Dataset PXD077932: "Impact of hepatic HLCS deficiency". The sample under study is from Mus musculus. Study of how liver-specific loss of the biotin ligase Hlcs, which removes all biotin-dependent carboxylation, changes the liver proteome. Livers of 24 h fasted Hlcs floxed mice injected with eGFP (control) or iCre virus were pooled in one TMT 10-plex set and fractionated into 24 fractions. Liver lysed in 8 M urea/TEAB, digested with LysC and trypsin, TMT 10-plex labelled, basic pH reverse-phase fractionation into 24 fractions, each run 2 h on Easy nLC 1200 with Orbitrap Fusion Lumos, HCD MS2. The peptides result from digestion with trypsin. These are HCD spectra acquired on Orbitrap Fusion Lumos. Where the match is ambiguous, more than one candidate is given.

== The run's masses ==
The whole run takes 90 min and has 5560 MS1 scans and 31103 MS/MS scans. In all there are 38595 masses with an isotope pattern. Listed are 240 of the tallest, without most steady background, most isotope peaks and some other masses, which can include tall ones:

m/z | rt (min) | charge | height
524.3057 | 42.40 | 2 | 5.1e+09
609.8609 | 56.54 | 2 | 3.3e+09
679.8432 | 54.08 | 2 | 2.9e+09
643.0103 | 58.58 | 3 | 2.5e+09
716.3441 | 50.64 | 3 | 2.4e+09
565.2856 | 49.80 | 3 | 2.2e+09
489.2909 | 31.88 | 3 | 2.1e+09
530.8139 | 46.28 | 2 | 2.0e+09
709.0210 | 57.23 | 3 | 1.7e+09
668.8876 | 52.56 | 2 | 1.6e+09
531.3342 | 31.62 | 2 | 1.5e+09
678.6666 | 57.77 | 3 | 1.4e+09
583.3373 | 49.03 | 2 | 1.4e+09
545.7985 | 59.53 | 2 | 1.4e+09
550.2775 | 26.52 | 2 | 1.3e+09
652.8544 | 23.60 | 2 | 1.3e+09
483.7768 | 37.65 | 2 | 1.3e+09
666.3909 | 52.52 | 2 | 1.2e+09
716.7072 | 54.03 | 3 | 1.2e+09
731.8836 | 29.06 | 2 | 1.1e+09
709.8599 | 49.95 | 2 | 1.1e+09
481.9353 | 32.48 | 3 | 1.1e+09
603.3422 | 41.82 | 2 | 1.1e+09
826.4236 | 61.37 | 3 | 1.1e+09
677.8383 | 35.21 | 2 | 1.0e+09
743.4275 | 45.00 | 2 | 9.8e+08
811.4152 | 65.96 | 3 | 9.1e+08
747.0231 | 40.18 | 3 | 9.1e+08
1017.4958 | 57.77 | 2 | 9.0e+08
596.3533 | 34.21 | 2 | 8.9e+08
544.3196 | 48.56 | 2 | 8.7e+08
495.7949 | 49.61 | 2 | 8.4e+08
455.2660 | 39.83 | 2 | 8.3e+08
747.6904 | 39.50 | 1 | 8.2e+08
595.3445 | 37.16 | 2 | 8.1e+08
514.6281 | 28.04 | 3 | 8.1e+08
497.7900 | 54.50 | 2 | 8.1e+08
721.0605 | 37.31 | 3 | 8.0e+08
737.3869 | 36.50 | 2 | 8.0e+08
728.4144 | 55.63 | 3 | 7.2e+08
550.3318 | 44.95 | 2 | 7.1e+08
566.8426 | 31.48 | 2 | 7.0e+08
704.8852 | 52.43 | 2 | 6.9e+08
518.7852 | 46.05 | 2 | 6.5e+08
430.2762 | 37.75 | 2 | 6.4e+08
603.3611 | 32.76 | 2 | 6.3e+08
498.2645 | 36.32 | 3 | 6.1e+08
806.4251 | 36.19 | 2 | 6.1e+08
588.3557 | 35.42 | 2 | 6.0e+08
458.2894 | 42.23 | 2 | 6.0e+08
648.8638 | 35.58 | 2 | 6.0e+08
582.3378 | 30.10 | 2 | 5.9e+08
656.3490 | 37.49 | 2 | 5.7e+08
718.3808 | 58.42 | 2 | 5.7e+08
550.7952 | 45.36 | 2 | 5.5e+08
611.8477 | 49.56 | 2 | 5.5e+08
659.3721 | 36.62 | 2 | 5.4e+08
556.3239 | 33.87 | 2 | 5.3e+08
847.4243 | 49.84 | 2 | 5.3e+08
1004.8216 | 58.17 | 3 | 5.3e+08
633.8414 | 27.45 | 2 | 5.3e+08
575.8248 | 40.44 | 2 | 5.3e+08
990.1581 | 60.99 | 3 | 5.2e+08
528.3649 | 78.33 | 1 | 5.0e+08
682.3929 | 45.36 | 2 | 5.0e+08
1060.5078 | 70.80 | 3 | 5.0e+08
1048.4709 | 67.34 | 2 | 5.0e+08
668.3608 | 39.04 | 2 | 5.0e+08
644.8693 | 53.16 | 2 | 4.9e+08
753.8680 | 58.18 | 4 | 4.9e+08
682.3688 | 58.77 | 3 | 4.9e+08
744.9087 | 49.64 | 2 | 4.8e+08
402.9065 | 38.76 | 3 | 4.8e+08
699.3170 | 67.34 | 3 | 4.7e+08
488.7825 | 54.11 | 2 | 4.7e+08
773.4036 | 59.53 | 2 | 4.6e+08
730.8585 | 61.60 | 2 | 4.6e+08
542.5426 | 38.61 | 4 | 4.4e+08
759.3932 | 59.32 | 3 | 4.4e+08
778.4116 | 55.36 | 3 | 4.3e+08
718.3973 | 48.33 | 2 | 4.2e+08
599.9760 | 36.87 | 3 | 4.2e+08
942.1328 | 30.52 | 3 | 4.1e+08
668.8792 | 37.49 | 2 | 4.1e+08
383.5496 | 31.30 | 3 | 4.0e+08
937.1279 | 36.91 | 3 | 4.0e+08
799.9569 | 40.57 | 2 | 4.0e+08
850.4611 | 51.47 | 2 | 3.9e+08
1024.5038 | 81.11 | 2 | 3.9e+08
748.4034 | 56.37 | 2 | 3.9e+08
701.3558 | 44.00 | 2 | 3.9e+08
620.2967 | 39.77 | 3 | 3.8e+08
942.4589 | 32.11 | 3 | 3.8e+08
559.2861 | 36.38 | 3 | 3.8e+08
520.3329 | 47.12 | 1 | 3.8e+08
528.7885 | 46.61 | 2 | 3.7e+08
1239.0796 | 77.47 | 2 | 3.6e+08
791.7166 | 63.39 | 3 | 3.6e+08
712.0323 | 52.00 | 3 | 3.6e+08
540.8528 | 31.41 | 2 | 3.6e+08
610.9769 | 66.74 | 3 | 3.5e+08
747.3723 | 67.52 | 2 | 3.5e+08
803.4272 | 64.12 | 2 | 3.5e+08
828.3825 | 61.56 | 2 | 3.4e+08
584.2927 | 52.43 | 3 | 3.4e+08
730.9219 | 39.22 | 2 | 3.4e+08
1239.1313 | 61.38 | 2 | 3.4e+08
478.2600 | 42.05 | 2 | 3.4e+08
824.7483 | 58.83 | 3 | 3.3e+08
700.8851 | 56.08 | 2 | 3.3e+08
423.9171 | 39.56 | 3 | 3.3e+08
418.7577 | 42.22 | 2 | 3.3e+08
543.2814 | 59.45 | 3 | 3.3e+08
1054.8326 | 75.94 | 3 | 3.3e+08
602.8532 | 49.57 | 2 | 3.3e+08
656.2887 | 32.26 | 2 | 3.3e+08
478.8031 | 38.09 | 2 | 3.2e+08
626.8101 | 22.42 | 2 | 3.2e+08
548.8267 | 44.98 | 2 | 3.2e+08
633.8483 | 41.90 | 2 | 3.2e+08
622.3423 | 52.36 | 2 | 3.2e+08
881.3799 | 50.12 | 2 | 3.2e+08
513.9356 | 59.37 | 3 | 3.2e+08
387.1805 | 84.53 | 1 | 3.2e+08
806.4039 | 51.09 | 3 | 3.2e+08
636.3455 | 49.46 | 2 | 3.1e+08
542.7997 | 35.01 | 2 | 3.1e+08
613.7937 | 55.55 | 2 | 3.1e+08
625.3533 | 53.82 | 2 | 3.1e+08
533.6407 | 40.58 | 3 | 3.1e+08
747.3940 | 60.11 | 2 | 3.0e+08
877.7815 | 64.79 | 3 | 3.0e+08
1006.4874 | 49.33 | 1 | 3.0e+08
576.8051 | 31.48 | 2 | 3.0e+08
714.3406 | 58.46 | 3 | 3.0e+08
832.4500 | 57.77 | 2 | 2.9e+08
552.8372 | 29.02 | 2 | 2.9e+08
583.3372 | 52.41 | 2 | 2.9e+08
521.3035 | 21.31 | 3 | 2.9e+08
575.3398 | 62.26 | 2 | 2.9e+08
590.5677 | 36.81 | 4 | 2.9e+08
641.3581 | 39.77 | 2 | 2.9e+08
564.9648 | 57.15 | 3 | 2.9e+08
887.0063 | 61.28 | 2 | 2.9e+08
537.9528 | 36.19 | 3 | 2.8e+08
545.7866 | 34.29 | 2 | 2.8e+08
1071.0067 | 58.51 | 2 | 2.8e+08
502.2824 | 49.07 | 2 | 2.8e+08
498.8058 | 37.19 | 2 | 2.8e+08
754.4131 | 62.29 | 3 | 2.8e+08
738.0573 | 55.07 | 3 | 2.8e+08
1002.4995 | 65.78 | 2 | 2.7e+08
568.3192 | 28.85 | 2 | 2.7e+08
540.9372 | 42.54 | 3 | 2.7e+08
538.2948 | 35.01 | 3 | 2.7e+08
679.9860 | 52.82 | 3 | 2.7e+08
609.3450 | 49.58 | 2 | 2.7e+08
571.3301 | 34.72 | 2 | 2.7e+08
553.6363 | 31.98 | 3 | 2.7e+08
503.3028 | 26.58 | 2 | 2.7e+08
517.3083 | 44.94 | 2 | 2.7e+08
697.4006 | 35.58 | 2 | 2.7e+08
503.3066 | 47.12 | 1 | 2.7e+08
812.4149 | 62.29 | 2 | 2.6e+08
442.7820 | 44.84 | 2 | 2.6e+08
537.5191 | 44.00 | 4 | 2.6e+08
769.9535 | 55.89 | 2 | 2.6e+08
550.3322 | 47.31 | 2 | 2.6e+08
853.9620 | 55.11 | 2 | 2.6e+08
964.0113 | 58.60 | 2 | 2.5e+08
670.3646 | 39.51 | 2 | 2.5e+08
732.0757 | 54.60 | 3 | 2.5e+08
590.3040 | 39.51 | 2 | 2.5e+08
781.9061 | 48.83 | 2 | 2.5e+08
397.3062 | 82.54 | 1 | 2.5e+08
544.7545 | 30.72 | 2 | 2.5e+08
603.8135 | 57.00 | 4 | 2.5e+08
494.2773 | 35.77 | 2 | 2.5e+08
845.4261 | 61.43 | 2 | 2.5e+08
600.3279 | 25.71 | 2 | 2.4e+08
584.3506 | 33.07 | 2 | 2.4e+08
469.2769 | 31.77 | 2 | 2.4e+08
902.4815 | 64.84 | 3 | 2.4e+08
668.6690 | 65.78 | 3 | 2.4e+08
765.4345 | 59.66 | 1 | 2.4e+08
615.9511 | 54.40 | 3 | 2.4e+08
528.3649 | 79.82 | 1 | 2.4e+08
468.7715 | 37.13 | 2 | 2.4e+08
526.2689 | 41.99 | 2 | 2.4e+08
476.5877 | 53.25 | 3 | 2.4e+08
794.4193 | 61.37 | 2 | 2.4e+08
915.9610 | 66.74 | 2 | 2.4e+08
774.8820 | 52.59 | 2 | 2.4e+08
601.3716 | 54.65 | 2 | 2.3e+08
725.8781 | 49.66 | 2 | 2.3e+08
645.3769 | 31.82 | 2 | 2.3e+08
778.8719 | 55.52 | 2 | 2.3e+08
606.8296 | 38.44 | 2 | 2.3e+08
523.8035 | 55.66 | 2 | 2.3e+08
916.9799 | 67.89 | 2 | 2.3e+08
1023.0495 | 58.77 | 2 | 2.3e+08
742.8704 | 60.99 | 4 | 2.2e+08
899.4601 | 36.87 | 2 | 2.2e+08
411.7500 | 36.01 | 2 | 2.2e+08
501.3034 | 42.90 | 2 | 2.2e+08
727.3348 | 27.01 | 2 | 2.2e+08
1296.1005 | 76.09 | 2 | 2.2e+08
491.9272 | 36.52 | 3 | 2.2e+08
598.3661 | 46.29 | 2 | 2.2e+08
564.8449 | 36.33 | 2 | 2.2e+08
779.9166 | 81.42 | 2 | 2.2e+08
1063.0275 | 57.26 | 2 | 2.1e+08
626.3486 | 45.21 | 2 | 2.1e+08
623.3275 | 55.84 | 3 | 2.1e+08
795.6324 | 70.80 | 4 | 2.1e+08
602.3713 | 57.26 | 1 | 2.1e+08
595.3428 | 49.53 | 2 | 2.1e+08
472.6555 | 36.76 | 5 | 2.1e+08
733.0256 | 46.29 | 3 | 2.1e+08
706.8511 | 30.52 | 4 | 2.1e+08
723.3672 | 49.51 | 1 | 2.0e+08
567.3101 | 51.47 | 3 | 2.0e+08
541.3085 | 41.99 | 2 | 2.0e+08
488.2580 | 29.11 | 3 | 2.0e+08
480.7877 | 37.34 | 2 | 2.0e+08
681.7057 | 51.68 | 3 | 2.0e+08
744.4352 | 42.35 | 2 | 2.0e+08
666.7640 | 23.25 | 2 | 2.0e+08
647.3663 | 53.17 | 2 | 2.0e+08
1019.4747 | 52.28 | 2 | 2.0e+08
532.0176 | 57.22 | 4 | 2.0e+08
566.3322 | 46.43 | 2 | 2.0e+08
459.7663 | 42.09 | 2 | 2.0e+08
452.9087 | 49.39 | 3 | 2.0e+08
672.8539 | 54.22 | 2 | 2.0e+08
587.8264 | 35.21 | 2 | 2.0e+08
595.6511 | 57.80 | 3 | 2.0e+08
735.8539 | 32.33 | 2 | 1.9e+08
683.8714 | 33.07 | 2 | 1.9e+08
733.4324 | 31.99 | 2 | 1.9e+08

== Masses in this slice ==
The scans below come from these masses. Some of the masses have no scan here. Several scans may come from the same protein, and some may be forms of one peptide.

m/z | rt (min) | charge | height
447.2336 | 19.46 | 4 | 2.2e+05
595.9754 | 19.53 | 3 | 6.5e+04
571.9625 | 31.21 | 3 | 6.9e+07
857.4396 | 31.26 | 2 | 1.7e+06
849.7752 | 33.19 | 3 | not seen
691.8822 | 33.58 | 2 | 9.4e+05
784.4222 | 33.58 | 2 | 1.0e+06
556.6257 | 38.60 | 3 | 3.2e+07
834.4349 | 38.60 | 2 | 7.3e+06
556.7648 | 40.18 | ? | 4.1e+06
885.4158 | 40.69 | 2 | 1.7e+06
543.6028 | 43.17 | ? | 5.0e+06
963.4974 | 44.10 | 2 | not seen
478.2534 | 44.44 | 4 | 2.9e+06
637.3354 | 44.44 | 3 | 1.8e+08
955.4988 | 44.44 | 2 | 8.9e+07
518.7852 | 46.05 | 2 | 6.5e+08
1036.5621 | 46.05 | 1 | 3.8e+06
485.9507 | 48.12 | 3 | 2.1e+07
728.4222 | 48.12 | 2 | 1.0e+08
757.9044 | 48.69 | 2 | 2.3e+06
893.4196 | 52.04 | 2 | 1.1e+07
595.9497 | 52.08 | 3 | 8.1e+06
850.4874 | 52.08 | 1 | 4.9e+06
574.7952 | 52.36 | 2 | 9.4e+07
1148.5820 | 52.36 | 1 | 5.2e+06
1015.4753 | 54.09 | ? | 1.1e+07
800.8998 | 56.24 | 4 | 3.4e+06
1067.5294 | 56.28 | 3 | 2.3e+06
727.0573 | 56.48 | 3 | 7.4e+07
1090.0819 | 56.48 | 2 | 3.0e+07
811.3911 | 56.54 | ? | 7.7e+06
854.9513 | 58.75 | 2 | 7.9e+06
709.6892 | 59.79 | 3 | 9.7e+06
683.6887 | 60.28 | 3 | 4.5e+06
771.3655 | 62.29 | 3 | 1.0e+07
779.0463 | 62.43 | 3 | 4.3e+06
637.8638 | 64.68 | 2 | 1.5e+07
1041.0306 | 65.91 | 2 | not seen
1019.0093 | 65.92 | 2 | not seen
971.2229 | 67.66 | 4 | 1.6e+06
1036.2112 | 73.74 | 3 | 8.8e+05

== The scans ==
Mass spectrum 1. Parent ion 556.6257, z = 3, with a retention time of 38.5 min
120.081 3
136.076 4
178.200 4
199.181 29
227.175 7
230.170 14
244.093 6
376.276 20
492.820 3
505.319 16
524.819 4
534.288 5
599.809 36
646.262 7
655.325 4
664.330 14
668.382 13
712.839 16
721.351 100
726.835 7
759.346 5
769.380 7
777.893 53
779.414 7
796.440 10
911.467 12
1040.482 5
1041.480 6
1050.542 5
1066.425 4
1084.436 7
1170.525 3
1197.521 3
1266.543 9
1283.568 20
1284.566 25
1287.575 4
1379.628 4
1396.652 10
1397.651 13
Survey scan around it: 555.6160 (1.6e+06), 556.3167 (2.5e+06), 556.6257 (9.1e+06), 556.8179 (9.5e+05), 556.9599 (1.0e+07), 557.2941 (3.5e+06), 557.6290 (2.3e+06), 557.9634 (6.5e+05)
Proposed peptides:
- ILNEMRDQYEK(+229.16) (confidence 0.99)
Protein: Keratin, type I cytoskeletal 14 (KRT14, P02533, Homo sapiens) (or a close relative), a common contaminant
Fragment assignments:
mz,ion
136.08,Y immonium
199.18,a2
227.18,b2
230.17,tag ion
244.09,internal-NE
376.28,y1
505.32,y2
534.29,y6^2
599.81,y7^2
655.33,y8-H2O^2
664.33,y8^2
668.38,y3
712.84,y9-NH3^2
721.35,y9^2
769.38,y10-NH3^2
777.89,y10^2
779.41,y4-NH3
796.44,y4
911.47,y5
1050.54,y6-NH3

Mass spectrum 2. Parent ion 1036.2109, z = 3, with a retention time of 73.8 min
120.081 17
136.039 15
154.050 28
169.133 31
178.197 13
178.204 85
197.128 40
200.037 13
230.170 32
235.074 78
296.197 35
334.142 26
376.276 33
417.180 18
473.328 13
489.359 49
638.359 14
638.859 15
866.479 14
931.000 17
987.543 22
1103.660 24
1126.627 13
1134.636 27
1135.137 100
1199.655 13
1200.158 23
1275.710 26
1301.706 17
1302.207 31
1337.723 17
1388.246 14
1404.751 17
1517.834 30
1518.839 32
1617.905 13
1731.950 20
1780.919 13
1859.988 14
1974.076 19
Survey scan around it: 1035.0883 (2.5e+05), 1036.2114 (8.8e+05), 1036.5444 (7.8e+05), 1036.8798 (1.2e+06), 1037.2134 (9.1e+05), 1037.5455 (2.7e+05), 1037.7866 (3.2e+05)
Proposed peptides:
- SM(+15.99)VTAGFEPVVIENVLEGDELRTDLK(+229.16) (confidence 0.90)
Protein: O-phosphoseryl-tRNA(Sec) selenium transferase (Sepsecs, Q6P6M7)
Fragment assignments:
mz,ion
120.08,F immonium
230.17,tag ion
235.07,b2
296.20,internal-PVV
334.14,b3
376.28,y1
417.18,b4-H2O
489.36,y2
638.36,y9^2
638.86,y9^2 iso1
1103.66,y7
1134.64,y18^2
1275.71,y9
1404.75,y10
1517.83,y11
1518.84,y11 iso1
1859.99,y14

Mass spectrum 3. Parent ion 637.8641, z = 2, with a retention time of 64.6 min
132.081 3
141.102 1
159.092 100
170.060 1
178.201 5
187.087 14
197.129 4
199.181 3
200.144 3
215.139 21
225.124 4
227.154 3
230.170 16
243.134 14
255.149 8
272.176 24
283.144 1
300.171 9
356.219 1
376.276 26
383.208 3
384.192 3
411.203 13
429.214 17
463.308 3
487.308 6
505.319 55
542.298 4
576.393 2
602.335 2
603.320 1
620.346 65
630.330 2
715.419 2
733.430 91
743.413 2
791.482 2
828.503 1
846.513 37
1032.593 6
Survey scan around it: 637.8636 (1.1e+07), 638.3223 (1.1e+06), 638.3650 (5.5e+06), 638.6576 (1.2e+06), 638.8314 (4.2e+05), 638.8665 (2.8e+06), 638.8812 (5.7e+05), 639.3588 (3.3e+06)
Proposed peptides:
- ELWIIDEK(+229.16) (confidence 0.99)
Protein: Electron transfer flavoprotein-ubiquinone oxidoreductase, mitochondrial (Etfdh, Q921G7)
Fragment assignments:
mz,ion
159.09,W immonium
215.14,a2
225.12,b2-H2O
230.17,tag ion
243.13,b2
272.18,internal-LW-CO
300.17,internal-LW
376.28,y1
411.20,b3-H2O
429.21,b3
487.31,y2-H2O
505.32,y2
542.30,b4
602.34,y3-H2O
603.32,y3-NH3
620.35,y3
715.42,y4-H2O
733.43,y4
828.50,y5-H2O
846.51,y5
1032.59,y6

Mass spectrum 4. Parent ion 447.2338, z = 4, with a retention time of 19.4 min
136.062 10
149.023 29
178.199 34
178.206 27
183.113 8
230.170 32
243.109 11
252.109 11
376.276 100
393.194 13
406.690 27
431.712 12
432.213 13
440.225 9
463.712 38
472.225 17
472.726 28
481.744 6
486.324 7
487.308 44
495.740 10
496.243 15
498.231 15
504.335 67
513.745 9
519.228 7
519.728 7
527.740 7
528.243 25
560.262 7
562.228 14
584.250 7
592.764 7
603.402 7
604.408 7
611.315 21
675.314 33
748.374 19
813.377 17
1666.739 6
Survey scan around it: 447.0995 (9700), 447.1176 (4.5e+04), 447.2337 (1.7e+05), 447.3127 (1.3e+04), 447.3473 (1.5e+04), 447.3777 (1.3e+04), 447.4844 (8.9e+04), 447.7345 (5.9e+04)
Proposed peptides:
- RM(+15.99)EELHNQEVQK(+229.16) (confidence 0.99)
Protein: Non-POU domain-containing octamer-binding protein (Nono, Q99K48)
Fragment assignments:
mz,ion
230.17,tag ion
243.11,internal-NQ
252.11,internal-HN
376.28,y1
406.69,b6^2
463.71,b7^2
486.32,y2-H2O
487.31,y2-NH3
498.23,b4-CH4SO
504.34,y2
519.23,b8-NH3^2
519.73,b8-NH3^2 iso1
527.74,b8^2
562.23,b4
603.40,y3
611.32,b5-CH4SO
675.31,b5
748.37,b6-CH4SO

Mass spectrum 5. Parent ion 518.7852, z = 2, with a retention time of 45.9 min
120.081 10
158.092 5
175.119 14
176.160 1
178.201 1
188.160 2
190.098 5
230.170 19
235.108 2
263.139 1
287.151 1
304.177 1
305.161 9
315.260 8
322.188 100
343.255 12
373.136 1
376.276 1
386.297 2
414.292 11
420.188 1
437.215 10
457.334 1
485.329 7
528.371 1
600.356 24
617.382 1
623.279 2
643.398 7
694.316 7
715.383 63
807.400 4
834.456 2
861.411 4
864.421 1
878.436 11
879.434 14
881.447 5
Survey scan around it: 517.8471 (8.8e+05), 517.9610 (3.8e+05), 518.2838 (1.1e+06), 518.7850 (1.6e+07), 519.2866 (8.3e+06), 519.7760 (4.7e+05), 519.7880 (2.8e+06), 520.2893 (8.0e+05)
Proposed peptides:
- (+229.16)-LAADDFR (confidence 0.99)
Protein: Keratin, type I cytoskeletal 14 (KRT14, P02533, Homo sapiens) (or a close relative), a common contaminant
Fragment assignments:
mz,ion
120.08,F immonium
158.09,y1-NH3
175.12,y1
230.17,tag ion
304.18,y2-H2O
305.16,y2-NH3
315.26,a1
322.19,y2
343.26,b1
373.14,internal-AADD
386.30,a2
414.29,b2
420.19,y3-NH3
437.22,y3
457.33,a3
485.33,b3
600.36,b4
623.28,y5
694.32,y6
715.38,b5

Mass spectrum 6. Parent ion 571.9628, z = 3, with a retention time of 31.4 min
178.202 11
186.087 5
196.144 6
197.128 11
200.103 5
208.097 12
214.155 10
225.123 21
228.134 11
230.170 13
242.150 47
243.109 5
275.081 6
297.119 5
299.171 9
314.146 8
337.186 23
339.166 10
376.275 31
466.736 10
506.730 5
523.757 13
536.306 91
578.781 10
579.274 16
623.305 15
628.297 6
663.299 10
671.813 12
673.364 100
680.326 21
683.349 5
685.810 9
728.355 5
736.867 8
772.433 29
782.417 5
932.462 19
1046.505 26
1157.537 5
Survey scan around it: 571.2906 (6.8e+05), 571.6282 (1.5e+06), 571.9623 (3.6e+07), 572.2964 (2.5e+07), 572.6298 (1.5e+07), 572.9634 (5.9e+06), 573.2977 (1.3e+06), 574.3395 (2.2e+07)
Proposed peptides:
- LQINAQNC(+57.02)VHC(+57.02)K(+229.16) (confidence 0.99)
Protein: Electron transfer flavoprotein-ubiquinone oxidoreductase, mitochondrial (Etfdh, Q921G7)
Fragment assignments:
mz,ion
186.09,internal-NA
200.10,internal-AQ
214.16,a2
225.12,b2-NH3
228.13,internal-IN
230.17,tag ion
242.15,b2
243.11,internal-QN
275.08,internal-NC(+57.02)
299.17,internal-INA
314.15,internal-NAQ
337.19,y3^2
376.28,y1
466.74,y5^2
523.76,y6^2
536.31,y2
579.27,y7-NH3^2
623.31,y8^2
671.81,y9-NH3^2
673.36,y3
680.33,y9^2
728.36,y10-NH3^2
736.87,y10^2
772.43,y4
782.42,b7
932.46,y5
1046.51,y6
1157.54,y7-NH3

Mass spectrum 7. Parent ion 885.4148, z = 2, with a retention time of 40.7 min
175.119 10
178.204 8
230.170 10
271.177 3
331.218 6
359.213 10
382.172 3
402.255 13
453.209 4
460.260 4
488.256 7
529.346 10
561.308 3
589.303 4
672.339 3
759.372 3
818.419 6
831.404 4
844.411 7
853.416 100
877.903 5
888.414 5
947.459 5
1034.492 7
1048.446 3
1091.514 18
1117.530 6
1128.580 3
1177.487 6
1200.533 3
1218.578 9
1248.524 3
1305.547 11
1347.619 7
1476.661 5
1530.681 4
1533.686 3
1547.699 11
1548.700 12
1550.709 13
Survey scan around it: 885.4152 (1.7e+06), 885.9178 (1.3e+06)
Proposed peptides:
- (+229.16)-EETM(+15.99)SEC(+57.02)EAGILR (confidence 0.99)
Protein: Complement component C7 (C7, D3YXF5)
Fragment assignments:
mz,ion
175.12,y1
230.17,tag ion
271.18,y2-NH3
331.22,a1
359.21,b1
460.26,a2
488.26,b2
529.35,y5
561.31,a3
589.30,b3
672.34,b4-CH4SO
759.37,b5-CH4SO
818.42,y7
853.42,precursor-CH4SO^2
888.41,b6-CH4SO
947.46,y8
1034.49,y9
1048.45,b7-CH4SO
1117.53,y10-CH4SO
1177.49,b8-CH4SO
1218.58,y11-CH4SO
1248.52,b9-CH4SO
1305.55,b10-CH4SO
1347.62,y12-CH4SO

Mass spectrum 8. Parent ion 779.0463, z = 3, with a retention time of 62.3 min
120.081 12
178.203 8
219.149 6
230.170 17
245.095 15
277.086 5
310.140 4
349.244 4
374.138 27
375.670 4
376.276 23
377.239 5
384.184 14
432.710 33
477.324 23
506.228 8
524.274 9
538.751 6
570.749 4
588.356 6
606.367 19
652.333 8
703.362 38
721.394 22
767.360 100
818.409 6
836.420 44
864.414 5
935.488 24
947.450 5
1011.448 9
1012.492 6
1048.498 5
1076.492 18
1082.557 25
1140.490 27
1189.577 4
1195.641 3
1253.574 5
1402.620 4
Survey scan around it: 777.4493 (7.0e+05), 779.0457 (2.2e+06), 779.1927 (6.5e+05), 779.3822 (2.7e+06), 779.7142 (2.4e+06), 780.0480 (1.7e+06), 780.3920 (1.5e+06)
Proposed peptides:
- (+229.16)-FM(+15.99)QDPM(+15.99)EIFVDDETK(+229.16) (confidence 0.99)
Protein: Spliceosome RNA helicase Ddx39b (Ddx39b, Q9Z1N5)
Fragment assignments:
mz,ion
120.08,F immonium
230.17,tag ion
245.10,internal-PM(+15.99)
277.09,internal-M(+15.99)E
349.24,a1
374.14,internal-PM(+15.99)E
376.28,y1
377.24,b1
477.32,y2
524.27,b2
588.36,y3-H2O
606.37,y3
652.33,b3
703.36,b4-CH4SO
721.39,y4
767.36,b4
818.41,y5-H2O
836.42,y5
864.41,b5
935.49,y6
947.45,b6-CH4SO
1011.45,b6
1076.49,b7-CH4SO
1082.56,y7
1140.49,b7
1189.58,b8-CH4SO
1195.64,y8
1253.57,b8

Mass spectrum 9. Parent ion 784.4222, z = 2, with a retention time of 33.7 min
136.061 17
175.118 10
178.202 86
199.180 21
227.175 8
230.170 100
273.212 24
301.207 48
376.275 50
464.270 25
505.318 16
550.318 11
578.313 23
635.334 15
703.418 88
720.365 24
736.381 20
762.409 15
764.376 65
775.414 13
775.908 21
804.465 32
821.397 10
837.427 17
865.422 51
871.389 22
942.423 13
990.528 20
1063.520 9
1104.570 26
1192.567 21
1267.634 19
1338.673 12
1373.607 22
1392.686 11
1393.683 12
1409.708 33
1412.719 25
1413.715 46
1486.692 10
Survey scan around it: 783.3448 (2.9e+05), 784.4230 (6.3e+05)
Proposed peptides:
- (+229.16)-AYNGETPTEK(+229.16) (confidence 0.99)
Protein: Peroxiredoxin-6 (Prdx6, O08709)
Fragment assignments:
mz,ion
230.17,tag ion
273.21,a1
301.21,b1
376.28,y1
464.27,b2
505.32,y2
550.32,a3
578.31,b3
635.33,b4
703.42,y4
736.38,a5
764.38,b5
775.41,precursor-H2O^2
775.91,precursor-NH3^2
804.47,y5
837.43,a6
865.42,b6
990.53,y7
1063.52,b8
1104.57,y8
1192.57,b9
1267.63,y9

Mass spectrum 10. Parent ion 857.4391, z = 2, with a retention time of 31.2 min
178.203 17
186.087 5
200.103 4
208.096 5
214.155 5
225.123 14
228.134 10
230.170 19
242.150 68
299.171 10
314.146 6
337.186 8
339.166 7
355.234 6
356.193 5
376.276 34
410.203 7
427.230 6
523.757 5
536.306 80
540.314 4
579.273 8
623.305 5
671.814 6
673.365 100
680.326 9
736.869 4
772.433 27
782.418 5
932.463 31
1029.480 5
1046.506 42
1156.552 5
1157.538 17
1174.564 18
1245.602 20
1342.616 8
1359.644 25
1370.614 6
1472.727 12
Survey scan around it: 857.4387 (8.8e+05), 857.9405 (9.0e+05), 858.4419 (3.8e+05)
The same neutral mass as scan 6, in a different charge state and at about the same time. Shared peaks include that scan's y3, y4, y5, y6, y6^2, y8^2, y9^2 and y10^2.
Proposed peptides:
- LQINAQNC(+57.02)VHC(+57.02)K(+229.16) (confidence 0.99)
Protein: Electron transfer flavoprotein-ubiquinone oxidoreductase, mitochondrial (Etfdh, Q921G7)
Fragment assignments:
mz,ion
186.09,internal-NA
200.10,internal-AQ
214.16,a2
225.12,b2-NH3
228.13,internal-IN
230.17,tag ion
242.15,b2
299.17,internal-INA
314.15,internal-NAQ
355.23,b3
356.19,internal-QIN
376.28,y1
427.23,internal-QINA
523.76,y6^2
536.31,y2
540.31,b5
579.27,y7-NH3^2
623.31,y8^2
671.81,y9-NH3^2
673.37,y3
680.33,y9^2
736.87,y10^2
772.43,y4
782.42,b7
932.46,y5
1029.48,y6-NH3
1046.51,y6
1157.54,y7-NH3
1174.56,y7
1245.60,y8
1342.62,y9-NH3
1359.64,y9
1472.73,y10

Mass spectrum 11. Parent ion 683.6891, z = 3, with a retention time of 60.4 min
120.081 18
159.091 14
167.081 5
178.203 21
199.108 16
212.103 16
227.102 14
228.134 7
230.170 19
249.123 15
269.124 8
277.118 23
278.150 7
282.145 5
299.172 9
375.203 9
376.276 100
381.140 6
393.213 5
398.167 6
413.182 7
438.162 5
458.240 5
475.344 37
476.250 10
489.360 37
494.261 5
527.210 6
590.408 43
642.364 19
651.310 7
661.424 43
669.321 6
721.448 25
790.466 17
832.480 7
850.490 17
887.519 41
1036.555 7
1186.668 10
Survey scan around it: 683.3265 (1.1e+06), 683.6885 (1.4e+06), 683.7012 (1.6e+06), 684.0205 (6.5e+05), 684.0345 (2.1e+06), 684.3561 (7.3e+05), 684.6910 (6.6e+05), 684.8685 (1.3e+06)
Proposed peptides:
- FEVQGLQPNGEEMTLK(+229.16) (confidence 0.90)
Protein: Ubiquitin-like modifier-activating enzyme 1 (Uba1, Q02053)
Fragment assignments:
mz,ion
120.08,F immonium
212.10,internal-PN
228.13,internal-VQ
230.17,tag ion
249.12,a2
269.12,internal-PNG
277.12,b2
299.17,internal-QGL
376.28,y1
398.17,internal-PNGE
489.36,y2
527.21,internal-PNGEE
590.41,y3
721.45,y4
832.48,y5-H2O
850.49,y5
1036.56,y7

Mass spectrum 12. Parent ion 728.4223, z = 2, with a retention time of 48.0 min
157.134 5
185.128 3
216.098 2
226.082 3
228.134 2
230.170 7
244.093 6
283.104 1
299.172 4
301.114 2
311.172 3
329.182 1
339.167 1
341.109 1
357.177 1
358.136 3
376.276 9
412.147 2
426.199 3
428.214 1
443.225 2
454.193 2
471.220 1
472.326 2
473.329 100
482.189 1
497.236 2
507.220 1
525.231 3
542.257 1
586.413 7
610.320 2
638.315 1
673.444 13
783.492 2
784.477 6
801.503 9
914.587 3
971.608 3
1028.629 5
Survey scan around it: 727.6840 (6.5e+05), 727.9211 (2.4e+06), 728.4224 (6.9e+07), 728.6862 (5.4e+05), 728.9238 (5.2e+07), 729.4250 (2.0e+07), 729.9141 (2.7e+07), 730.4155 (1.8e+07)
Proposed peptides:
- ALNEGGLQSIPK(+229.16) (confidence 0.99)
Protein: Electron transfer flavoprotein-ubiquinone oxidoreductase, mitochondrial (Etfdh, Q921G7)
Fragment assignments:
mz,ion
157.13,a2
185.13,b2
216.10,internal-QS
226.08,internal-NE-H2O
228.13,internal-LN
230.17,tag ion
244.09,internal-NE
283.10,internal-NEG-H2O
299.17,b3
301.11,internal-NEG
311.17,internal-LQS-H2O
329.18,internal-LQS
339.17,internal-LNE-H2O
357.18,internal-LNE
358.14,internal-NEGG
376.28,y1
428.21,b4
473.33,y2
525.23,b6-NH3
542.26,b6
586.41,y3
638.32,b7-NH3
673.44,y4
783.49,y5-H2O
784.48,y5-NH3
801.50,y5
914.59,y6
971.61,y7
1028.63,y8

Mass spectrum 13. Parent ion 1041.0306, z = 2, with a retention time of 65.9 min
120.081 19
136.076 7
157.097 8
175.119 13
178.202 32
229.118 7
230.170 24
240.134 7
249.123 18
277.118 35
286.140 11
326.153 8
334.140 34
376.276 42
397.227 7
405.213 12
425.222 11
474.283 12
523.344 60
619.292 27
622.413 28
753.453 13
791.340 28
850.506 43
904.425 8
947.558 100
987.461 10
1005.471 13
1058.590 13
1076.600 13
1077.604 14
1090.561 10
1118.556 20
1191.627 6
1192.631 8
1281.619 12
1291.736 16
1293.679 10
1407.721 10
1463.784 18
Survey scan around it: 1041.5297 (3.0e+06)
Proposed peptides:
- FEGVELNTDEPPMVFK(+229.16) (confidence 0.99)
Protein: Ubiquitin carboxyl-terminal hydrolase 14 (Usp14, Q9JMA1)
Fragment assignments:
mz,ion
120.08,F immonium
157.10,internal-GV
229.12,internal-VE
230.17,tag ion
249.12,a2
277.12,b2
286.14,internal-EGV
326.15,internal-PPM
334.14,b3
376.28,y1
425.22,internal-PPMV
523.34,y2
622.41,y3
753.45,y4
850.51,y5
947.56,y6
1058.59,y7-H2O
1076.60,y7
1077.60,y7 iso1
1191.63,y8
1192.63,y8 iso1

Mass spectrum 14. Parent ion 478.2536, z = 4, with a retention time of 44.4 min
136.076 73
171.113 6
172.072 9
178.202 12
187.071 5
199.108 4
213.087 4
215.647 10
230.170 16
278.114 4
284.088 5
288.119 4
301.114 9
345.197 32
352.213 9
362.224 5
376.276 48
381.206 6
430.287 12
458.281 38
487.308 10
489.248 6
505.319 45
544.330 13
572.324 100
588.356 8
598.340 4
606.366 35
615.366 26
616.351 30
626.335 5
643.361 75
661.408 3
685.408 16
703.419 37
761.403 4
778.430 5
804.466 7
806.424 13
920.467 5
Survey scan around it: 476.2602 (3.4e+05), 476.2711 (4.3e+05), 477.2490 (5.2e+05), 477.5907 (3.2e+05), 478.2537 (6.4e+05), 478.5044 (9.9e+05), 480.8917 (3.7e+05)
Relative to scan 9, the neutral mass is about 342.16 Da heavier. The peaks in common include that scan's y1, y2, y4 and y5. Shifted by that mass: that scan's b1 to 643.36 (b4 here), b2 to 806.42 (b5 here), b3 to 920.47 (b6 here).
Proposed peptides:
- (+229.16)-DINAYNGETPTEK(+229.16) (confidence 0.99)
Protein: Peroxiredoxin-6 (Prdx6, O08709)
Fragment assignments:
mz,ion
136.08,Y immonium
171.11,internal-TP-CO
172.07,internal-NG
187.07,internal-GE
199.11,internal-TP
230.17,tag ion
278.11,internal-YN
288.12,internal-GET
301.11,internal-NGE
345.20,b1
352.21,y4^2
376.28,y1
430.29,a2
458.28,b2
487.31,y2-H2O
505.32,y2
544.33,a3
572.32,b3
588.36,y3-H2O
606.37,y3
615.37,a4
626.34,b4-NH3
643.36,b4
685.41,y4-H2O
703.42,y4
778.43,a5
804.47,y5
806.42,b5
920.47,b6

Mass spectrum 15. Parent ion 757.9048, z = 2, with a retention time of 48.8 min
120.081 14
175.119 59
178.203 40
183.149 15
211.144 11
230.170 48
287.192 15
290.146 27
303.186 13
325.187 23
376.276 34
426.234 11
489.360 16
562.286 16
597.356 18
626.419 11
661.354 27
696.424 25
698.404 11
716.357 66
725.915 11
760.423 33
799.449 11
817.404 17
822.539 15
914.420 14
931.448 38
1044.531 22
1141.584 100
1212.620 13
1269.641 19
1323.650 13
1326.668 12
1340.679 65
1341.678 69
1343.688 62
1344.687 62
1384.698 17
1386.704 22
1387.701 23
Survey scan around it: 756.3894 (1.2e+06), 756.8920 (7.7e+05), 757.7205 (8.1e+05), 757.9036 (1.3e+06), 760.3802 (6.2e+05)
Proposed peptides: unknown

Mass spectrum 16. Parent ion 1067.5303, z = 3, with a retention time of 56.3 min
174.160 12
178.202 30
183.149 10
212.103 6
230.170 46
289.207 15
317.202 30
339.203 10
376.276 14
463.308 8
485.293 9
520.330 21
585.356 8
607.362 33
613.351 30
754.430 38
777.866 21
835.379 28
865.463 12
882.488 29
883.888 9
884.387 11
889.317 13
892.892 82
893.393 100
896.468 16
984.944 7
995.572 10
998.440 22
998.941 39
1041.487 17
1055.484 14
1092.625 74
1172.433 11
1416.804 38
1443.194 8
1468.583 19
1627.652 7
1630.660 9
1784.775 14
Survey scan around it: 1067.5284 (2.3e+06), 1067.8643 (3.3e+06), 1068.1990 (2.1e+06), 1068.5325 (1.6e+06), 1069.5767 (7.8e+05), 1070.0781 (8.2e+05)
Proposed peptides:
- (+229.16)-SPAQPADREEEDDDPNLPIQFSGSK(+229.16) (confidence 0.99)
Protein: Ubiquinol-cytochrome c reductase complex assembly factor 4 (Uqcc4, Q6RUT7)
Fragment assignments:
mz,ion
212.10,internal-PN
230.17,tag ion
289.21,a1
317.20,b1
339.20,internal-PIQ
376.28,y1
463.31,y2
485.29,b3
520.33,y3
585.36,a4
607.36,y4
613.35,b4
754.43,y5
777.87,b12^2
835.38,b13^2
865.46,y6-NH3
882.49,y6
883.89,b14-H2O^2
884.39,b14-NH3^2
892.89,b14^2
893.39,b14^2 iso1
896.47,b7
995.57,y7
998.44,b16^2
998.94,b16^2 iso1
1092.63,y8
1416.80,y11
1784.78,b14

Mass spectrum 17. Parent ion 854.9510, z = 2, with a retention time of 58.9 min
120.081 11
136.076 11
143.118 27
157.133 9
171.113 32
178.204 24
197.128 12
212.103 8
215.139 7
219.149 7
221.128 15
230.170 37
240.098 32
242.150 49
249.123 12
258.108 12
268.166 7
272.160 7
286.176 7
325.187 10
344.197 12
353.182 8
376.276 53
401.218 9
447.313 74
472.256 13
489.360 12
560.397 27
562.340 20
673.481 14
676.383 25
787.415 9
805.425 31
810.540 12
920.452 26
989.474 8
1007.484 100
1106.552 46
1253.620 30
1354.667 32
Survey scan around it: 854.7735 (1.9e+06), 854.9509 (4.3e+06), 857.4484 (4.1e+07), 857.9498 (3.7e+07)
Proposed peptides:
- GLAITFVSDENDAK(+229.16) (confidence 0.99)
Protein: Spliceosome RNA helicase Ddx39b (Ddx39b, Q9Z1N5)
Fragment assignments:
mz,ion
120.08,F immonium
143.12,a2
171.11,b2
197.13,internal-IT-H2O
215.14,internal-IT
221.13,internal-TF-CO
230.17,tag ion
242.15,b3
249.12,internal-TF
268.17,internal-AIT-H2O
286.18,internal-AIT
376.28,y1
447.31,y2
562.34,y3
676.38,y4
787.42,y5-H2O
805.43,y5
920.45,y6
989.47,y7-H2O
1007.48,y7
1106.55,y8
1253.62,y9
1354.67,y10

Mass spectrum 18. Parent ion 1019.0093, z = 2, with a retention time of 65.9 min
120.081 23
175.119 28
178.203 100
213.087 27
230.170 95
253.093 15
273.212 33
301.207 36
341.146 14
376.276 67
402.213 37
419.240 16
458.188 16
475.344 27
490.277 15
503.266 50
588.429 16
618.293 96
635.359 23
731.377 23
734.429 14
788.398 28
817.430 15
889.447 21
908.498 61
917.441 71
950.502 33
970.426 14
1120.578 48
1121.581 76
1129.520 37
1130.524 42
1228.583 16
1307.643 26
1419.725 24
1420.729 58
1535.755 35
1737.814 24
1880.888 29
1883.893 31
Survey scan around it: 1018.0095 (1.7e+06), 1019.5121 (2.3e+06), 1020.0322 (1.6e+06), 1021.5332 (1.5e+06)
Proposed peptides:
- (+229.16)-ASDDLGEPDVFATAPFR (confidence 0.99)
Protein: Uncharacterized protein FLJ45252 homolog (Q6PIU9)
Fragment assignments:
mz,ion
120.08,F immonium
175.12,y1
213.09,internal-PD
230.17,tag ion
273.21,a1
301.21,b1
402.21,y3-NH3
419.24,y3
490.28,y4
503.27,b3
618.29,b4
731.38,b5
788.40,b6
889.45,a7
908.50,y8
917.44,b7
1120.58,y10
1129.52,b9
1130.52,b9 iso1
1228.58,b10
1419.73,y13

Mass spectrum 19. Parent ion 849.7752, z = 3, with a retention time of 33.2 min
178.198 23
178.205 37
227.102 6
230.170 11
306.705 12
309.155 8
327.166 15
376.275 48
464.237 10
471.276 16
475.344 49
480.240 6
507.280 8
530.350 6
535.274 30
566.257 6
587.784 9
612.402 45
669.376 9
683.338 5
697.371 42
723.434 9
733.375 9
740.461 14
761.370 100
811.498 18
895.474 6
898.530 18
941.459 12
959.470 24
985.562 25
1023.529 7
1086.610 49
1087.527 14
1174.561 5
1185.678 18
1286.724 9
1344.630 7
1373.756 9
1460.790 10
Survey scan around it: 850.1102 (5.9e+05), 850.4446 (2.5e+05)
Proposed peptides:
- (+229.16)-SM(+15.99)APEPTQSSTVTSSAQHVK(+229.16) (confidence 0.99)
Protein: Bridge-like lipid transfer protein family member 3B (Bltp3b, A2RSJ4)
Fragment assignments:
mz,ion
227.10,internal-PE
230.17,tag ion
306.71,y3^2
309.16,internal-PTQ-H2O
327.17,internal-PTQ
376.28,y1
464.24,b2
471.28,b3-CH4SO
475.34,y2
507.28,a3
535.27,b3
612.40,y3
697.37,b5-CH4SO
723.43,y4-NH3
733.38,a5
740.46,y4
761.37,b5
811.50,y5
895.47,b7-CH4SO
898.53,y6
941.46,b7-H2O
959.47,b7
985.56,y7
1023.53,b8-CH4SO
1086.61,y8
1087.53,b8
1174.56,b9
1185.68,y9
1286.72,y10
1344.63,b11-H2O
1373.76,y11
1460.79,y12

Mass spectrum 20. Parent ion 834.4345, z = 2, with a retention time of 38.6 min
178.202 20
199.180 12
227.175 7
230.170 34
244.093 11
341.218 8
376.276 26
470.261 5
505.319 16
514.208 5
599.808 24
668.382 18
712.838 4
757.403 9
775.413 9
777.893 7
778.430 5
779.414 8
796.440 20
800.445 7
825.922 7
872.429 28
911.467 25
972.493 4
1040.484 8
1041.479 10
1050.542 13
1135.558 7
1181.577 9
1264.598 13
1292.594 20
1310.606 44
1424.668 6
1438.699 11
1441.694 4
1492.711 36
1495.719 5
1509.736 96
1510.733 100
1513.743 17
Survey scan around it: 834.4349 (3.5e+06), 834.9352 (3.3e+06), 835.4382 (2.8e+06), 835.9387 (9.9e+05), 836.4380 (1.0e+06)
Same neutral mass as scan 1, at another charge and at about the same time. Shared peaks include that scan's b2, y1, y2, y3, y4, y5, y7^2 and y10^2.
Proposed peptides:
- ILNEMRDQYEK(+229.16) (confidence 0.99)
Protein: Keratin, type I cytoskeletal 14 (KRT14, P02533, Homo sapiens) (or a close relative), a common contaminant
Fragment assignments:
mz,ion
199.18,a2
227.18,b2
230.17,tag ion
244.09,internal-NE
341.22,b3
376.28,y1
470.26,b4
505.32,y2
599.81,y7^2
668.38,y3
712.84,y9-NH3^2
757.40,b6
777.89,y10^2
778.43,y4-H2O
779.41,y4-NH3
796.44,y4
825.92,precursor-NH3^2
872.43,b7
911.47,y5
1050.54,y6-NH3
1181.58,y7-NH3
1264.60,a10
1292.59,b10
1424.67,y9-NH3
1441.69,y9

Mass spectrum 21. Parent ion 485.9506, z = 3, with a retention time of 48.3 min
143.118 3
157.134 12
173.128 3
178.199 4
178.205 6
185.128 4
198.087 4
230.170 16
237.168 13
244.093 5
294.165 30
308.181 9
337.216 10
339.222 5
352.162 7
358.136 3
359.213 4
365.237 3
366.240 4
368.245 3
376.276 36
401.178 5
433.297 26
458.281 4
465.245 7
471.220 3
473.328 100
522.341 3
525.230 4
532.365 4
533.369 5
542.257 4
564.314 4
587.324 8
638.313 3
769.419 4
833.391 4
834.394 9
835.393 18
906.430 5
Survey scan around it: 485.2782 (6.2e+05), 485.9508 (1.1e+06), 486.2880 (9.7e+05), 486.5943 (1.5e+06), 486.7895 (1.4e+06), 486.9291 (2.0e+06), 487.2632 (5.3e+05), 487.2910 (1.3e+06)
The same neutral mass as scan 12, in a different charge state and at about the same time. The peaks in common include that scan's b2, b6, y1 and y2.
Proposed peptides:
- ALNEGGLQSIPK(+229.16) (confidence 0.60)
- none of these (confidence 0.40)
Protein: Electron transfer flavoprotein-ubiquinone oxidoreductase, mitochondrial (Etfdh, Q921G7), if the peptide is right
Fragment assignments:
mz,ion
157.13,a2
185.13,b2
230.17,tag ion
237.17,y2^2
244.09,internal-NE
358.14,internal-NEGG
376.28,y1
473.33,y2
525.23,b6-NH3
542.26,b6
638.31,b7-NH3

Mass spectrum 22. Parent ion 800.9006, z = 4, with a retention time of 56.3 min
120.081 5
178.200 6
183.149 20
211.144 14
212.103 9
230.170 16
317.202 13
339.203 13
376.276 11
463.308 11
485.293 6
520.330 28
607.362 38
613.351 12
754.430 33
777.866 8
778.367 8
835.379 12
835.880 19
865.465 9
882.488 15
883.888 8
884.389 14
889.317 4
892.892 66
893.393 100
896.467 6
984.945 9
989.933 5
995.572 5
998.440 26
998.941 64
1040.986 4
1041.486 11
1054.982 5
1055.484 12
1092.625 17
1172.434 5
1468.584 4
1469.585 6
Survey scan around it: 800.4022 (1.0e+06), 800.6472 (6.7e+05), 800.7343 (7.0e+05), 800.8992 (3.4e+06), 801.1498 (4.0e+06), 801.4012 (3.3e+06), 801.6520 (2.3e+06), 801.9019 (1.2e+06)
The same neutral mass as scan 16, in a different charge state and at about the same time. Shared peaks include that scan's y1, y2, y3, y4, y5, y6, y7 and y8.
Proposed peptides:
- (+229.16)-SPAQPADREEEDDDPNLPIQFSGSK(+229.16) (confidence 0.99)
Protein: Ubiquinol-cytochrome c reductase complex assembly factor 4 (Uqcc4, Q6RUT7)
Fragment assignments:
mz,ion
120.08,F immonium
183.15,internal-LP-CO
211.14,internal-LP
212.10,internal-PN
230.17,tag ion
317.20,b1
339.20,internal-PIQ
376.28,y1
463.31,y2
485.29,b3
520.33,y3
607.36,y4
613.35,b4
754.43,y5
777.87,b12^2
778.37,b12^2 iso1
835.38,b13^2
835.88,b13^2 iso1
865.47,y6-NH3
882.49,y6
883.89,b14-H2O^2
884.39,b14-H2O^2 iso1
892.89,b14^2
893.39,b14^2 iso1
896.47,b7
989.93,b16-NH3^2
995.57,y7
998.44,b16^2
1054.98,b17^2
1055.48,b17^2 iso1
1092.63,y8

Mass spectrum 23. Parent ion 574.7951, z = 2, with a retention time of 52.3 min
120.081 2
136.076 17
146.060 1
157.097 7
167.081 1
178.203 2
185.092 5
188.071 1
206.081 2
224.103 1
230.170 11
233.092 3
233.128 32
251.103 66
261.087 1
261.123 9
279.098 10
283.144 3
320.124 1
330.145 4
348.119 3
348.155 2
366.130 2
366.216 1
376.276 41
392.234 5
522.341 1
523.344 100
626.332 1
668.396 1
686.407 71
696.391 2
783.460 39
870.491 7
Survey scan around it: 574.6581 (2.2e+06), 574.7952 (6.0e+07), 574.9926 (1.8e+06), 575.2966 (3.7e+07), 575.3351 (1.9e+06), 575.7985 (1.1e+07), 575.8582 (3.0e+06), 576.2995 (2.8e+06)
Proposed peptides:
- DYSPYFK(+229.16) (confidence 0.98)
Protein: Keratin, type I cytoskeletal 14 (KRT14, P02533, Homo sapiens) (or a close relative), a common contaminant
Fragment assignments:
mz,ion
120.08,F immonium
136.08,Y immonium
157.10,internal-SP-CO
167.08,internal-SP-H2O
185.09,internal-SP
230.17,tag ion
233.13,internal-PY-CO
251.10,a2
261.09,b2-H2O
261.12,internal-PY
279.10,b2
330.15,internal-YSP-H2O
348.12,b3-H2O
348.16,internal-YSP
366.13,b3
376.28,y1
392.23,y4^2
523.34,y2
668.40,y3-H2O
686.41,y3
783.46,y4
870.49,y5

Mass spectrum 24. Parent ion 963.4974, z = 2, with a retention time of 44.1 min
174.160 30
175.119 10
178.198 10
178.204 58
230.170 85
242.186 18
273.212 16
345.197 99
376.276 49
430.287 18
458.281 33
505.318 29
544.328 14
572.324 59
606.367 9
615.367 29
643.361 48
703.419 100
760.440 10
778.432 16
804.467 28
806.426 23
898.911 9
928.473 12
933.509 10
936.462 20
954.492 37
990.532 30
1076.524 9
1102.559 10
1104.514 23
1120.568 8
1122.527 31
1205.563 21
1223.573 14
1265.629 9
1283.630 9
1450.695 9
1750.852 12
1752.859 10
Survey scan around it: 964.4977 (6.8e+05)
Proposed peptides: none found

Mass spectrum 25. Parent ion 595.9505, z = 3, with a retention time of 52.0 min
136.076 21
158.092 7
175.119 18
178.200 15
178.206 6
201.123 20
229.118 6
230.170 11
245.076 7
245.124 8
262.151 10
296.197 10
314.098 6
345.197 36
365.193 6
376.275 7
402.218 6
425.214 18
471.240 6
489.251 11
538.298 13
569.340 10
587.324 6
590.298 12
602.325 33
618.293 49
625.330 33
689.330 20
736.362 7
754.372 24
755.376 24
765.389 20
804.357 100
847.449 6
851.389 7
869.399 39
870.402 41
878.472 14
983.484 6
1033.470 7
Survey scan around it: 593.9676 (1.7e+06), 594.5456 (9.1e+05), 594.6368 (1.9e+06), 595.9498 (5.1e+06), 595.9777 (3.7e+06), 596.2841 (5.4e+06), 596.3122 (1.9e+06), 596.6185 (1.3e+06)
Proposed peptides:
- (+229.16)-N(+0.98)GSEADIDESLYSR (confidence 0.99)
Protein: Ubiquitin-like modifier-activating enzyme 1 (Uba1, Q02053)
Fragment assignments:
mz,ion
136.08,Y immonium
158.09,y1-NH3
175.12,y1
201.12,internal-SL
229.12,internal-DI
230.17,tag ion
245.08,internal-DE
245.12,y2-NH3
262.15,y2
345.20,b1
402.22,b2
425.21,y3
471.24,b3-H2O
489.25,b3
538.30,y4
590.30,a4
618.29,b4
625.33,y5
689.33,b5
736.36,y6-H2O
754.37,y6
804.36,b6
851.39,y7-H2O
869.40,y7
870.40,y7 iso1

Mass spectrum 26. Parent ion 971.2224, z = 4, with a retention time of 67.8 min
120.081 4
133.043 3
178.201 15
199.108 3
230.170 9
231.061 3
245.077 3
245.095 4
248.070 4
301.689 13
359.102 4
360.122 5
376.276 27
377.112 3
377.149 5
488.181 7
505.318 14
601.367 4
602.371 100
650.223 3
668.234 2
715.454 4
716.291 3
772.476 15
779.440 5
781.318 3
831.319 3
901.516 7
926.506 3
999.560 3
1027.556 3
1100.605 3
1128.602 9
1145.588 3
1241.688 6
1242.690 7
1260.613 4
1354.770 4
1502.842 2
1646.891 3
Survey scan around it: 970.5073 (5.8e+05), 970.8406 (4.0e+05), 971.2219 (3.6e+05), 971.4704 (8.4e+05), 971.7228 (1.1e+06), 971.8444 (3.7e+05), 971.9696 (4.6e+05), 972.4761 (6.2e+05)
Proposed peptides:
- C(+57.02)SEGSFLLTTFPRPVTVEPM(+15.99)DQLDDEEGLPEK(+229.16) (confidence 0.80)
- none of these (confidence 0.20)
Protein: Non-POU domain-containing octamer-binding protein (Nono, Q99K48), if the peptide is right
Fragment assignments:
mz,ion
120.08,F immonium
133.04,a1
230.17,tag ion
231.06,internal-DD
245.08,internal-DE
245.10,internal-PM(+15.99)
248.07,b2
301.69,y3^2
359.10,b3-H2O
360.12,internal-PM(+15.99)D
376.28,y1
377.11,b3
488.18,internal-PM(+15.99)DQ
505.32,y2
602.37,y3
650.22,b6-H2O
668.23,b6
715.45,y4
716.29,internal-PM(+15.99)DQLD
772.48,y5
781.32,b7
901.52,y6
1145.59,y8
1260.61,y9

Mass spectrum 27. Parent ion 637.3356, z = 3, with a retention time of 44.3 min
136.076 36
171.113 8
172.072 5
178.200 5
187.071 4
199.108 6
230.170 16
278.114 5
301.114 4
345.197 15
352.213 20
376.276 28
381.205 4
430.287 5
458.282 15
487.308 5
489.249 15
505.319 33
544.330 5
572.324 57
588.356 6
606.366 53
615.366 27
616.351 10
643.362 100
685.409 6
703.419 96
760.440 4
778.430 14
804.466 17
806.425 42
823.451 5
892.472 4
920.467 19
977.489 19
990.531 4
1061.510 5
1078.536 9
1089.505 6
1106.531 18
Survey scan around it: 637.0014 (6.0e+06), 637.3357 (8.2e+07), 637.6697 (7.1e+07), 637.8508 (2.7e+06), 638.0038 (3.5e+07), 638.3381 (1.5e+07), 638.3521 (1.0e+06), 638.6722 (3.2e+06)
The same neutral mass as scan 14, at another charge and at about the same time. Shared peaks include that scan's b5, b6, y1, y2, y3, y4, y4^2 and y5.
Proposed peptides:
- (+229.16)-DINAYNGETPTEK(+229.16) (confidence 0.99)
Protein: Peroxiredoxin-6 (Prdx6, O08709)
Fragment assignments:
mz,ion
136.08,Y immonium
171.11,internal-TP-CO
172.07,internal-NG
187.07,internal-GE
199.11,internal-TP
230.17,tag ion
278.11,internal-YN
301.11,internal-NGE
345.20,b1
352.21,y4^2
376.28,y1
430.29,a2
458.28,b2
487.31,y2-H2O
505.32,y2
544.33,a3
572.32,b3
588.36,y3-H2O
606.37,y3
615.37,a4
643.36,b4
685.41,y4-H2O
703.42,y4
778.43,a5
804.47,y5
806.43,b5
892.47,a6
920.47,b6
977.49,b7
990.53,y7
1078.54,a8
1089.51,b8-NH3
1106.53,b8

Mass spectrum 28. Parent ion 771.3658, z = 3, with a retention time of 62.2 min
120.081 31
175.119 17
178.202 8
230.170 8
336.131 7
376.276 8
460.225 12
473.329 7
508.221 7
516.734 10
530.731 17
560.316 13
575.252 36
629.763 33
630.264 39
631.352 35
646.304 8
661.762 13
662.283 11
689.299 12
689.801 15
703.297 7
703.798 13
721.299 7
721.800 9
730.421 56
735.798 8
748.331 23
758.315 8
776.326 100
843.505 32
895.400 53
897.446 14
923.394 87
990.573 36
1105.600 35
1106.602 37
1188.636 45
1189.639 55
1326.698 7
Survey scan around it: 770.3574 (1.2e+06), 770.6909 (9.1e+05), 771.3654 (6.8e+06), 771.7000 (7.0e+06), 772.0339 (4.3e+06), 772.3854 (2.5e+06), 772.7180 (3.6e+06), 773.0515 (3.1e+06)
Proposed peptides:
- (+229.16)-DDDSNFHM(+15.99)DFIVAASNLR (confidence 0.99)
Protein: Ubiquitin-like modifier-activating enzyme 1 (Uba1, Q02053) (or a close relative)
Fragment assignments:
mz,ion
120.08,F immonium
175.12,y1
230.17,tag ion
460.23,b2
530.73,b7^2
560.32,y5
575.25,b3
631.35,y6
661.76,b9^2
662.28,b4
730.42,y7
748.33,a5
758.32,b5-H2O
776.33,b5
843.51,y8
895.40,a6
923.39,b6
990.57,y9
1105.60,y10
1106.60,y10 iso1
1188.64,y11-CH4SO
1189.64,y11-CH4SO iso1

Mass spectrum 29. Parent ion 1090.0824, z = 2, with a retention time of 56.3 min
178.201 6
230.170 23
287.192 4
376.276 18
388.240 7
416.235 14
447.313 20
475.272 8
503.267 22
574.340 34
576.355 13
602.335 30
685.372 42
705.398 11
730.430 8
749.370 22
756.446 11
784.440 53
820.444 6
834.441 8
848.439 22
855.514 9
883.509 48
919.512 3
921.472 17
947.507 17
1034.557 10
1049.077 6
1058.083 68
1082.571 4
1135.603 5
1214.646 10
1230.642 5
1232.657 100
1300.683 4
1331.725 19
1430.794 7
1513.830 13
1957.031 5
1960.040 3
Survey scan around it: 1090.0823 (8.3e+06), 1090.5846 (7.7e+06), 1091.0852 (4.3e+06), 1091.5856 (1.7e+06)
Proposed peptides:
- (+229.16)-GESVM(+15.99)VVPTLSEEEAK(+229.16) (confidence 0.99)
Protein: Peroxiredoxin-6 (Prdx6, O08709)
Fragment assignments:
mz,ion
230.17,tag ion
287.19,b1
376.28,y1
388.24,a2
416.24,b2
447.31,y2
475.27,a3
503.27,b3
574.34,a4
576.36,y3
602.34,b4
685.37,b5-CH4SO
705.40,y4
749.37,b5
784.44,b6-CH4SO
820.44,a6
834.44,y5
848.44,b6
883.51,b7-CH4SO
919.51,a7
921.47,y6
947.51,b7
1034.56,y7
1058.08,precursor-CH4SO^2
1135.60,y8
1214.65,y9-H2O
1232.66,y9
1331.73,y10
1430.79,y11
1513.83,y12-CH4SO

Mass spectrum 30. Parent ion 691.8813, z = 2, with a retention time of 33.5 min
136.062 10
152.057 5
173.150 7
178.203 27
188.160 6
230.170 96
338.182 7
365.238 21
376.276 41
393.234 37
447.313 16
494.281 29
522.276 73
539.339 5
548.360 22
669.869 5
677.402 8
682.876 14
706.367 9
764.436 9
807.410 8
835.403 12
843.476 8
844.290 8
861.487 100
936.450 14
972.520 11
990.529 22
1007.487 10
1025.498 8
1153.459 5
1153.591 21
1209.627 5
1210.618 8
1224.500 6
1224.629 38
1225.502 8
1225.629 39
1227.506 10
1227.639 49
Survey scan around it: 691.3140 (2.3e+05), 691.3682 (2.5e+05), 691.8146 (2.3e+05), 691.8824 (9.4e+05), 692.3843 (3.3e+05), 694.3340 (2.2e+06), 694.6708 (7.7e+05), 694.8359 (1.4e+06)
Proposed peptides:
- (+229.16)-YEPSETAK(+229.16) (confidence 0.99)
Protein: 1-phosphatidylinositol 4,5-bisphosphate phosphodiesterase delta-1 (Plcd1, Q8R3B1)
Fragment assignments:
mz,ion
230.17,tag ion
365.24,a1
376.28,y1
393.23,b1
447.31,y2
494.28,a2
522.28,b2
548.36,y3
677.40,y4
682.88,precursor-H2O^2
706.37,b4
764.44,y5
807.41,a5
835.40,b5
843.48,y6-H2O
861.49,y6
936.45,b6
972.52,y7-H2O
990.53,y7
1007.49,b7

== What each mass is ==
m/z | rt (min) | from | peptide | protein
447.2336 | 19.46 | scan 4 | RM(+15.99)EELHNQEVQK(+229.16) | Nono
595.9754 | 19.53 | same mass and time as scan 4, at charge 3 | RM(+15.99)EELHNQEVQK(+229.16) | Nono
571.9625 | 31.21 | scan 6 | LQINAQNC(+57.02)VHC(+57.02)K(+229.16) | Etfdh
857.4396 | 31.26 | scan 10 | LQINAQNC(+57.02)VHC(+57.02)K(+229.16) | Etfdh
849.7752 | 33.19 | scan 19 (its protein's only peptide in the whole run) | (+229.16)-SM(+15.99)APEPTQSSTVTSSAQHVK(+229.16) | Bltp3b (rests on one peptide)
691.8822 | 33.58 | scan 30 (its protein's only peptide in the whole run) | (+229.16)-YEPSETAK(+229.16) | Plcd1 (rests on one peptide)
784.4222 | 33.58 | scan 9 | (+229.16)-AYNGETPTEK(+229.16) | Prdx6
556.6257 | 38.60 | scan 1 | ILNEMRDQYEK(+229.16) | KRT14 of Homo sapiens (or a close relative), a contaminant
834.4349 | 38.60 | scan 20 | ILNEMRDQYEK(+229.16) | KRT14 of Homo sapiens (or a close relative), a contaminant
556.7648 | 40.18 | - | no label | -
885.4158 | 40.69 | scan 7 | (+229.16)-EETM(+15.99)SEC(+57.02)EAGILR | C7
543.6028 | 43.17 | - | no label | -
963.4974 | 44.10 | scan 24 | no label | -
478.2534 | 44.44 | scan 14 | (+229.16)-DINAYNGETPTEK(+229.16) | Prdx6
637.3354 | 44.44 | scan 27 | (+229.16)-DINAYNGETPTEK(+229.16) | Prdx6
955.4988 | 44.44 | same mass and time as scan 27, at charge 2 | (+229.16)-DINAYNGETPTEK(+229.16) | Prdx6
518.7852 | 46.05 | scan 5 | (+229.16)-LAADDFR | KRT14 of Homo sapiens (or a close relative), a contaminant
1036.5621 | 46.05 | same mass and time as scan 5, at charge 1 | (+229.16)-LAADDFR | KRT14 of Homo sapiens (or a close relative), a contaminant
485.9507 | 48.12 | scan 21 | ALNEGGLQSIPK(+229.16) (uncertain) | Etfdh, if the peptide is right
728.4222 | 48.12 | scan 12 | ALNEGGLQSIPK(+229.16) | Etfdh
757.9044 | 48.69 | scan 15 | no label | -
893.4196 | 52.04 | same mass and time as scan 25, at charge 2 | (+229.16)-N(+0.98)GSEADIDESLYSR | Uba1
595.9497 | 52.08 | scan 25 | (+229.16)-N(+0.98)GSEADIDESLYSR | Uba1
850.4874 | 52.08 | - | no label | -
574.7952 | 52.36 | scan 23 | DYSPYFK(+229.16) | KRT14 of Homo sapiens (or a close relative), a contaminant
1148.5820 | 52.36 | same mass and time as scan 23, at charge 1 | DYSPYFK(+229.16) | KRT14 of Homo sapiens (or a close relative), a contaminant
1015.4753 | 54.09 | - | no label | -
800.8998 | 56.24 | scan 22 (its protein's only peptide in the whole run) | (+229.16)-SPAQPADREEEDDDPNLPIQFSGSK(+229.16) | Uqcc4 (rests on one peptide)
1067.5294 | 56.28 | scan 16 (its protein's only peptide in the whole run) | (+229.16)-SPAQPADREEEDDDPNLPIQFSGSK(+229.16) | Uqcc4 (rests on one peptide)
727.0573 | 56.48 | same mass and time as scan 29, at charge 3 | (+229.16)-GESVM(+15.99)VVPTLSEEEAK(+229.16) | Prdx6
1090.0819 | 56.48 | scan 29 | (+229.16)-GESVM(+15.99)VVPTLSEEEAK(+229.16) | Prdx6
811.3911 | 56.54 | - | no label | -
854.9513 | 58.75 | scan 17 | GLAITFVSDENDAK(+229.16) | Ddx39b
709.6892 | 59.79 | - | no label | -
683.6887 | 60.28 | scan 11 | FEVQGLQPNGEEMTLK(+229.16) | Uba1
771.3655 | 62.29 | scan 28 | (+229.16)-DDDSNFHM(+15.99)DFIVAASNLR | Uba1 (or a close relative)
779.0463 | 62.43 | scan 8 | (+229.16)-FM(+15.99)QDPM(+15.99)EIFVDDETK(+229.16) | Ddx39b
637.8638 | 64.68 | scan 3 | ELWIIDEK(+229.16) | Etfdh
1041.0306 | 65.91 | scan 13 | FEGVELNTDEPPMVFK(+229.16) | Usp14
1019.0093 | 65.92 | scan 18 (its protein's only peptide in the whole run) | (+229.16)-ASDDLGEPDVFATAPFR | Uncharacterized protein FLJ45252 homolog (Q6PIU9) (rests on one peptide)
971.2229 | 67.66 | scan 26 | C(+57.02)SEGSFLLTTFPRPVTVEPM(+15.99)DQLDDEEGLPEK(+229.16) (uncertain) | Nono, if the peptide is right
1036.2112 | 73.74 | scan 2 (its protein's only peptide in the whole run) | SM(+15.99)VTAGFEPVVIENVLEGDELRTDLK(+229.16) | Sepsecs (rests on one peptide)

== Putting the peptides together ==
- Scans 1, 5, 20 and 23: 3 peptides of Keratin, type I cytoskeletal 14 (KRT14, P02533, Homo sapiens), a common contaminant. These scans cover residues 161-167, 195-201 and 283-293 of its 472 residues. Each could also come from a close relative.
- Scans 3, 6, 10 and 12: 3 peptides of Electron transfer flavoprotein-ubiquinone oxidoreductase, mitochondrial (Etfdh, Q921G7). These scans cover residues 276-283, 364-375 and 578-589 of its 616 residues. Scan 21 may belong here too.
- Scans 8 and 17: 2 peptides of Spliceosome RNA helicase Ddx39b (Ddx39b, Q9Z1N5). These scans cover residues 242-256 and 385-398 of its 428 residues.
- Scans 9, 14, 27 and 29: 3 peptides of Peroxiredoxin-6 (Prdx6, O08709). These scans cover residues 85-97 and 184-199 of its 224 residues.
- Scans 11, 25 and 28: 3 peptides of Ubiquitin-like modifier-activating enzyme 1 (Uba1, Q02053). These scans cover residues 44-57, 852-869 and 958-973 of its 1058 residues. 1 of the peptides could also come from a close relative.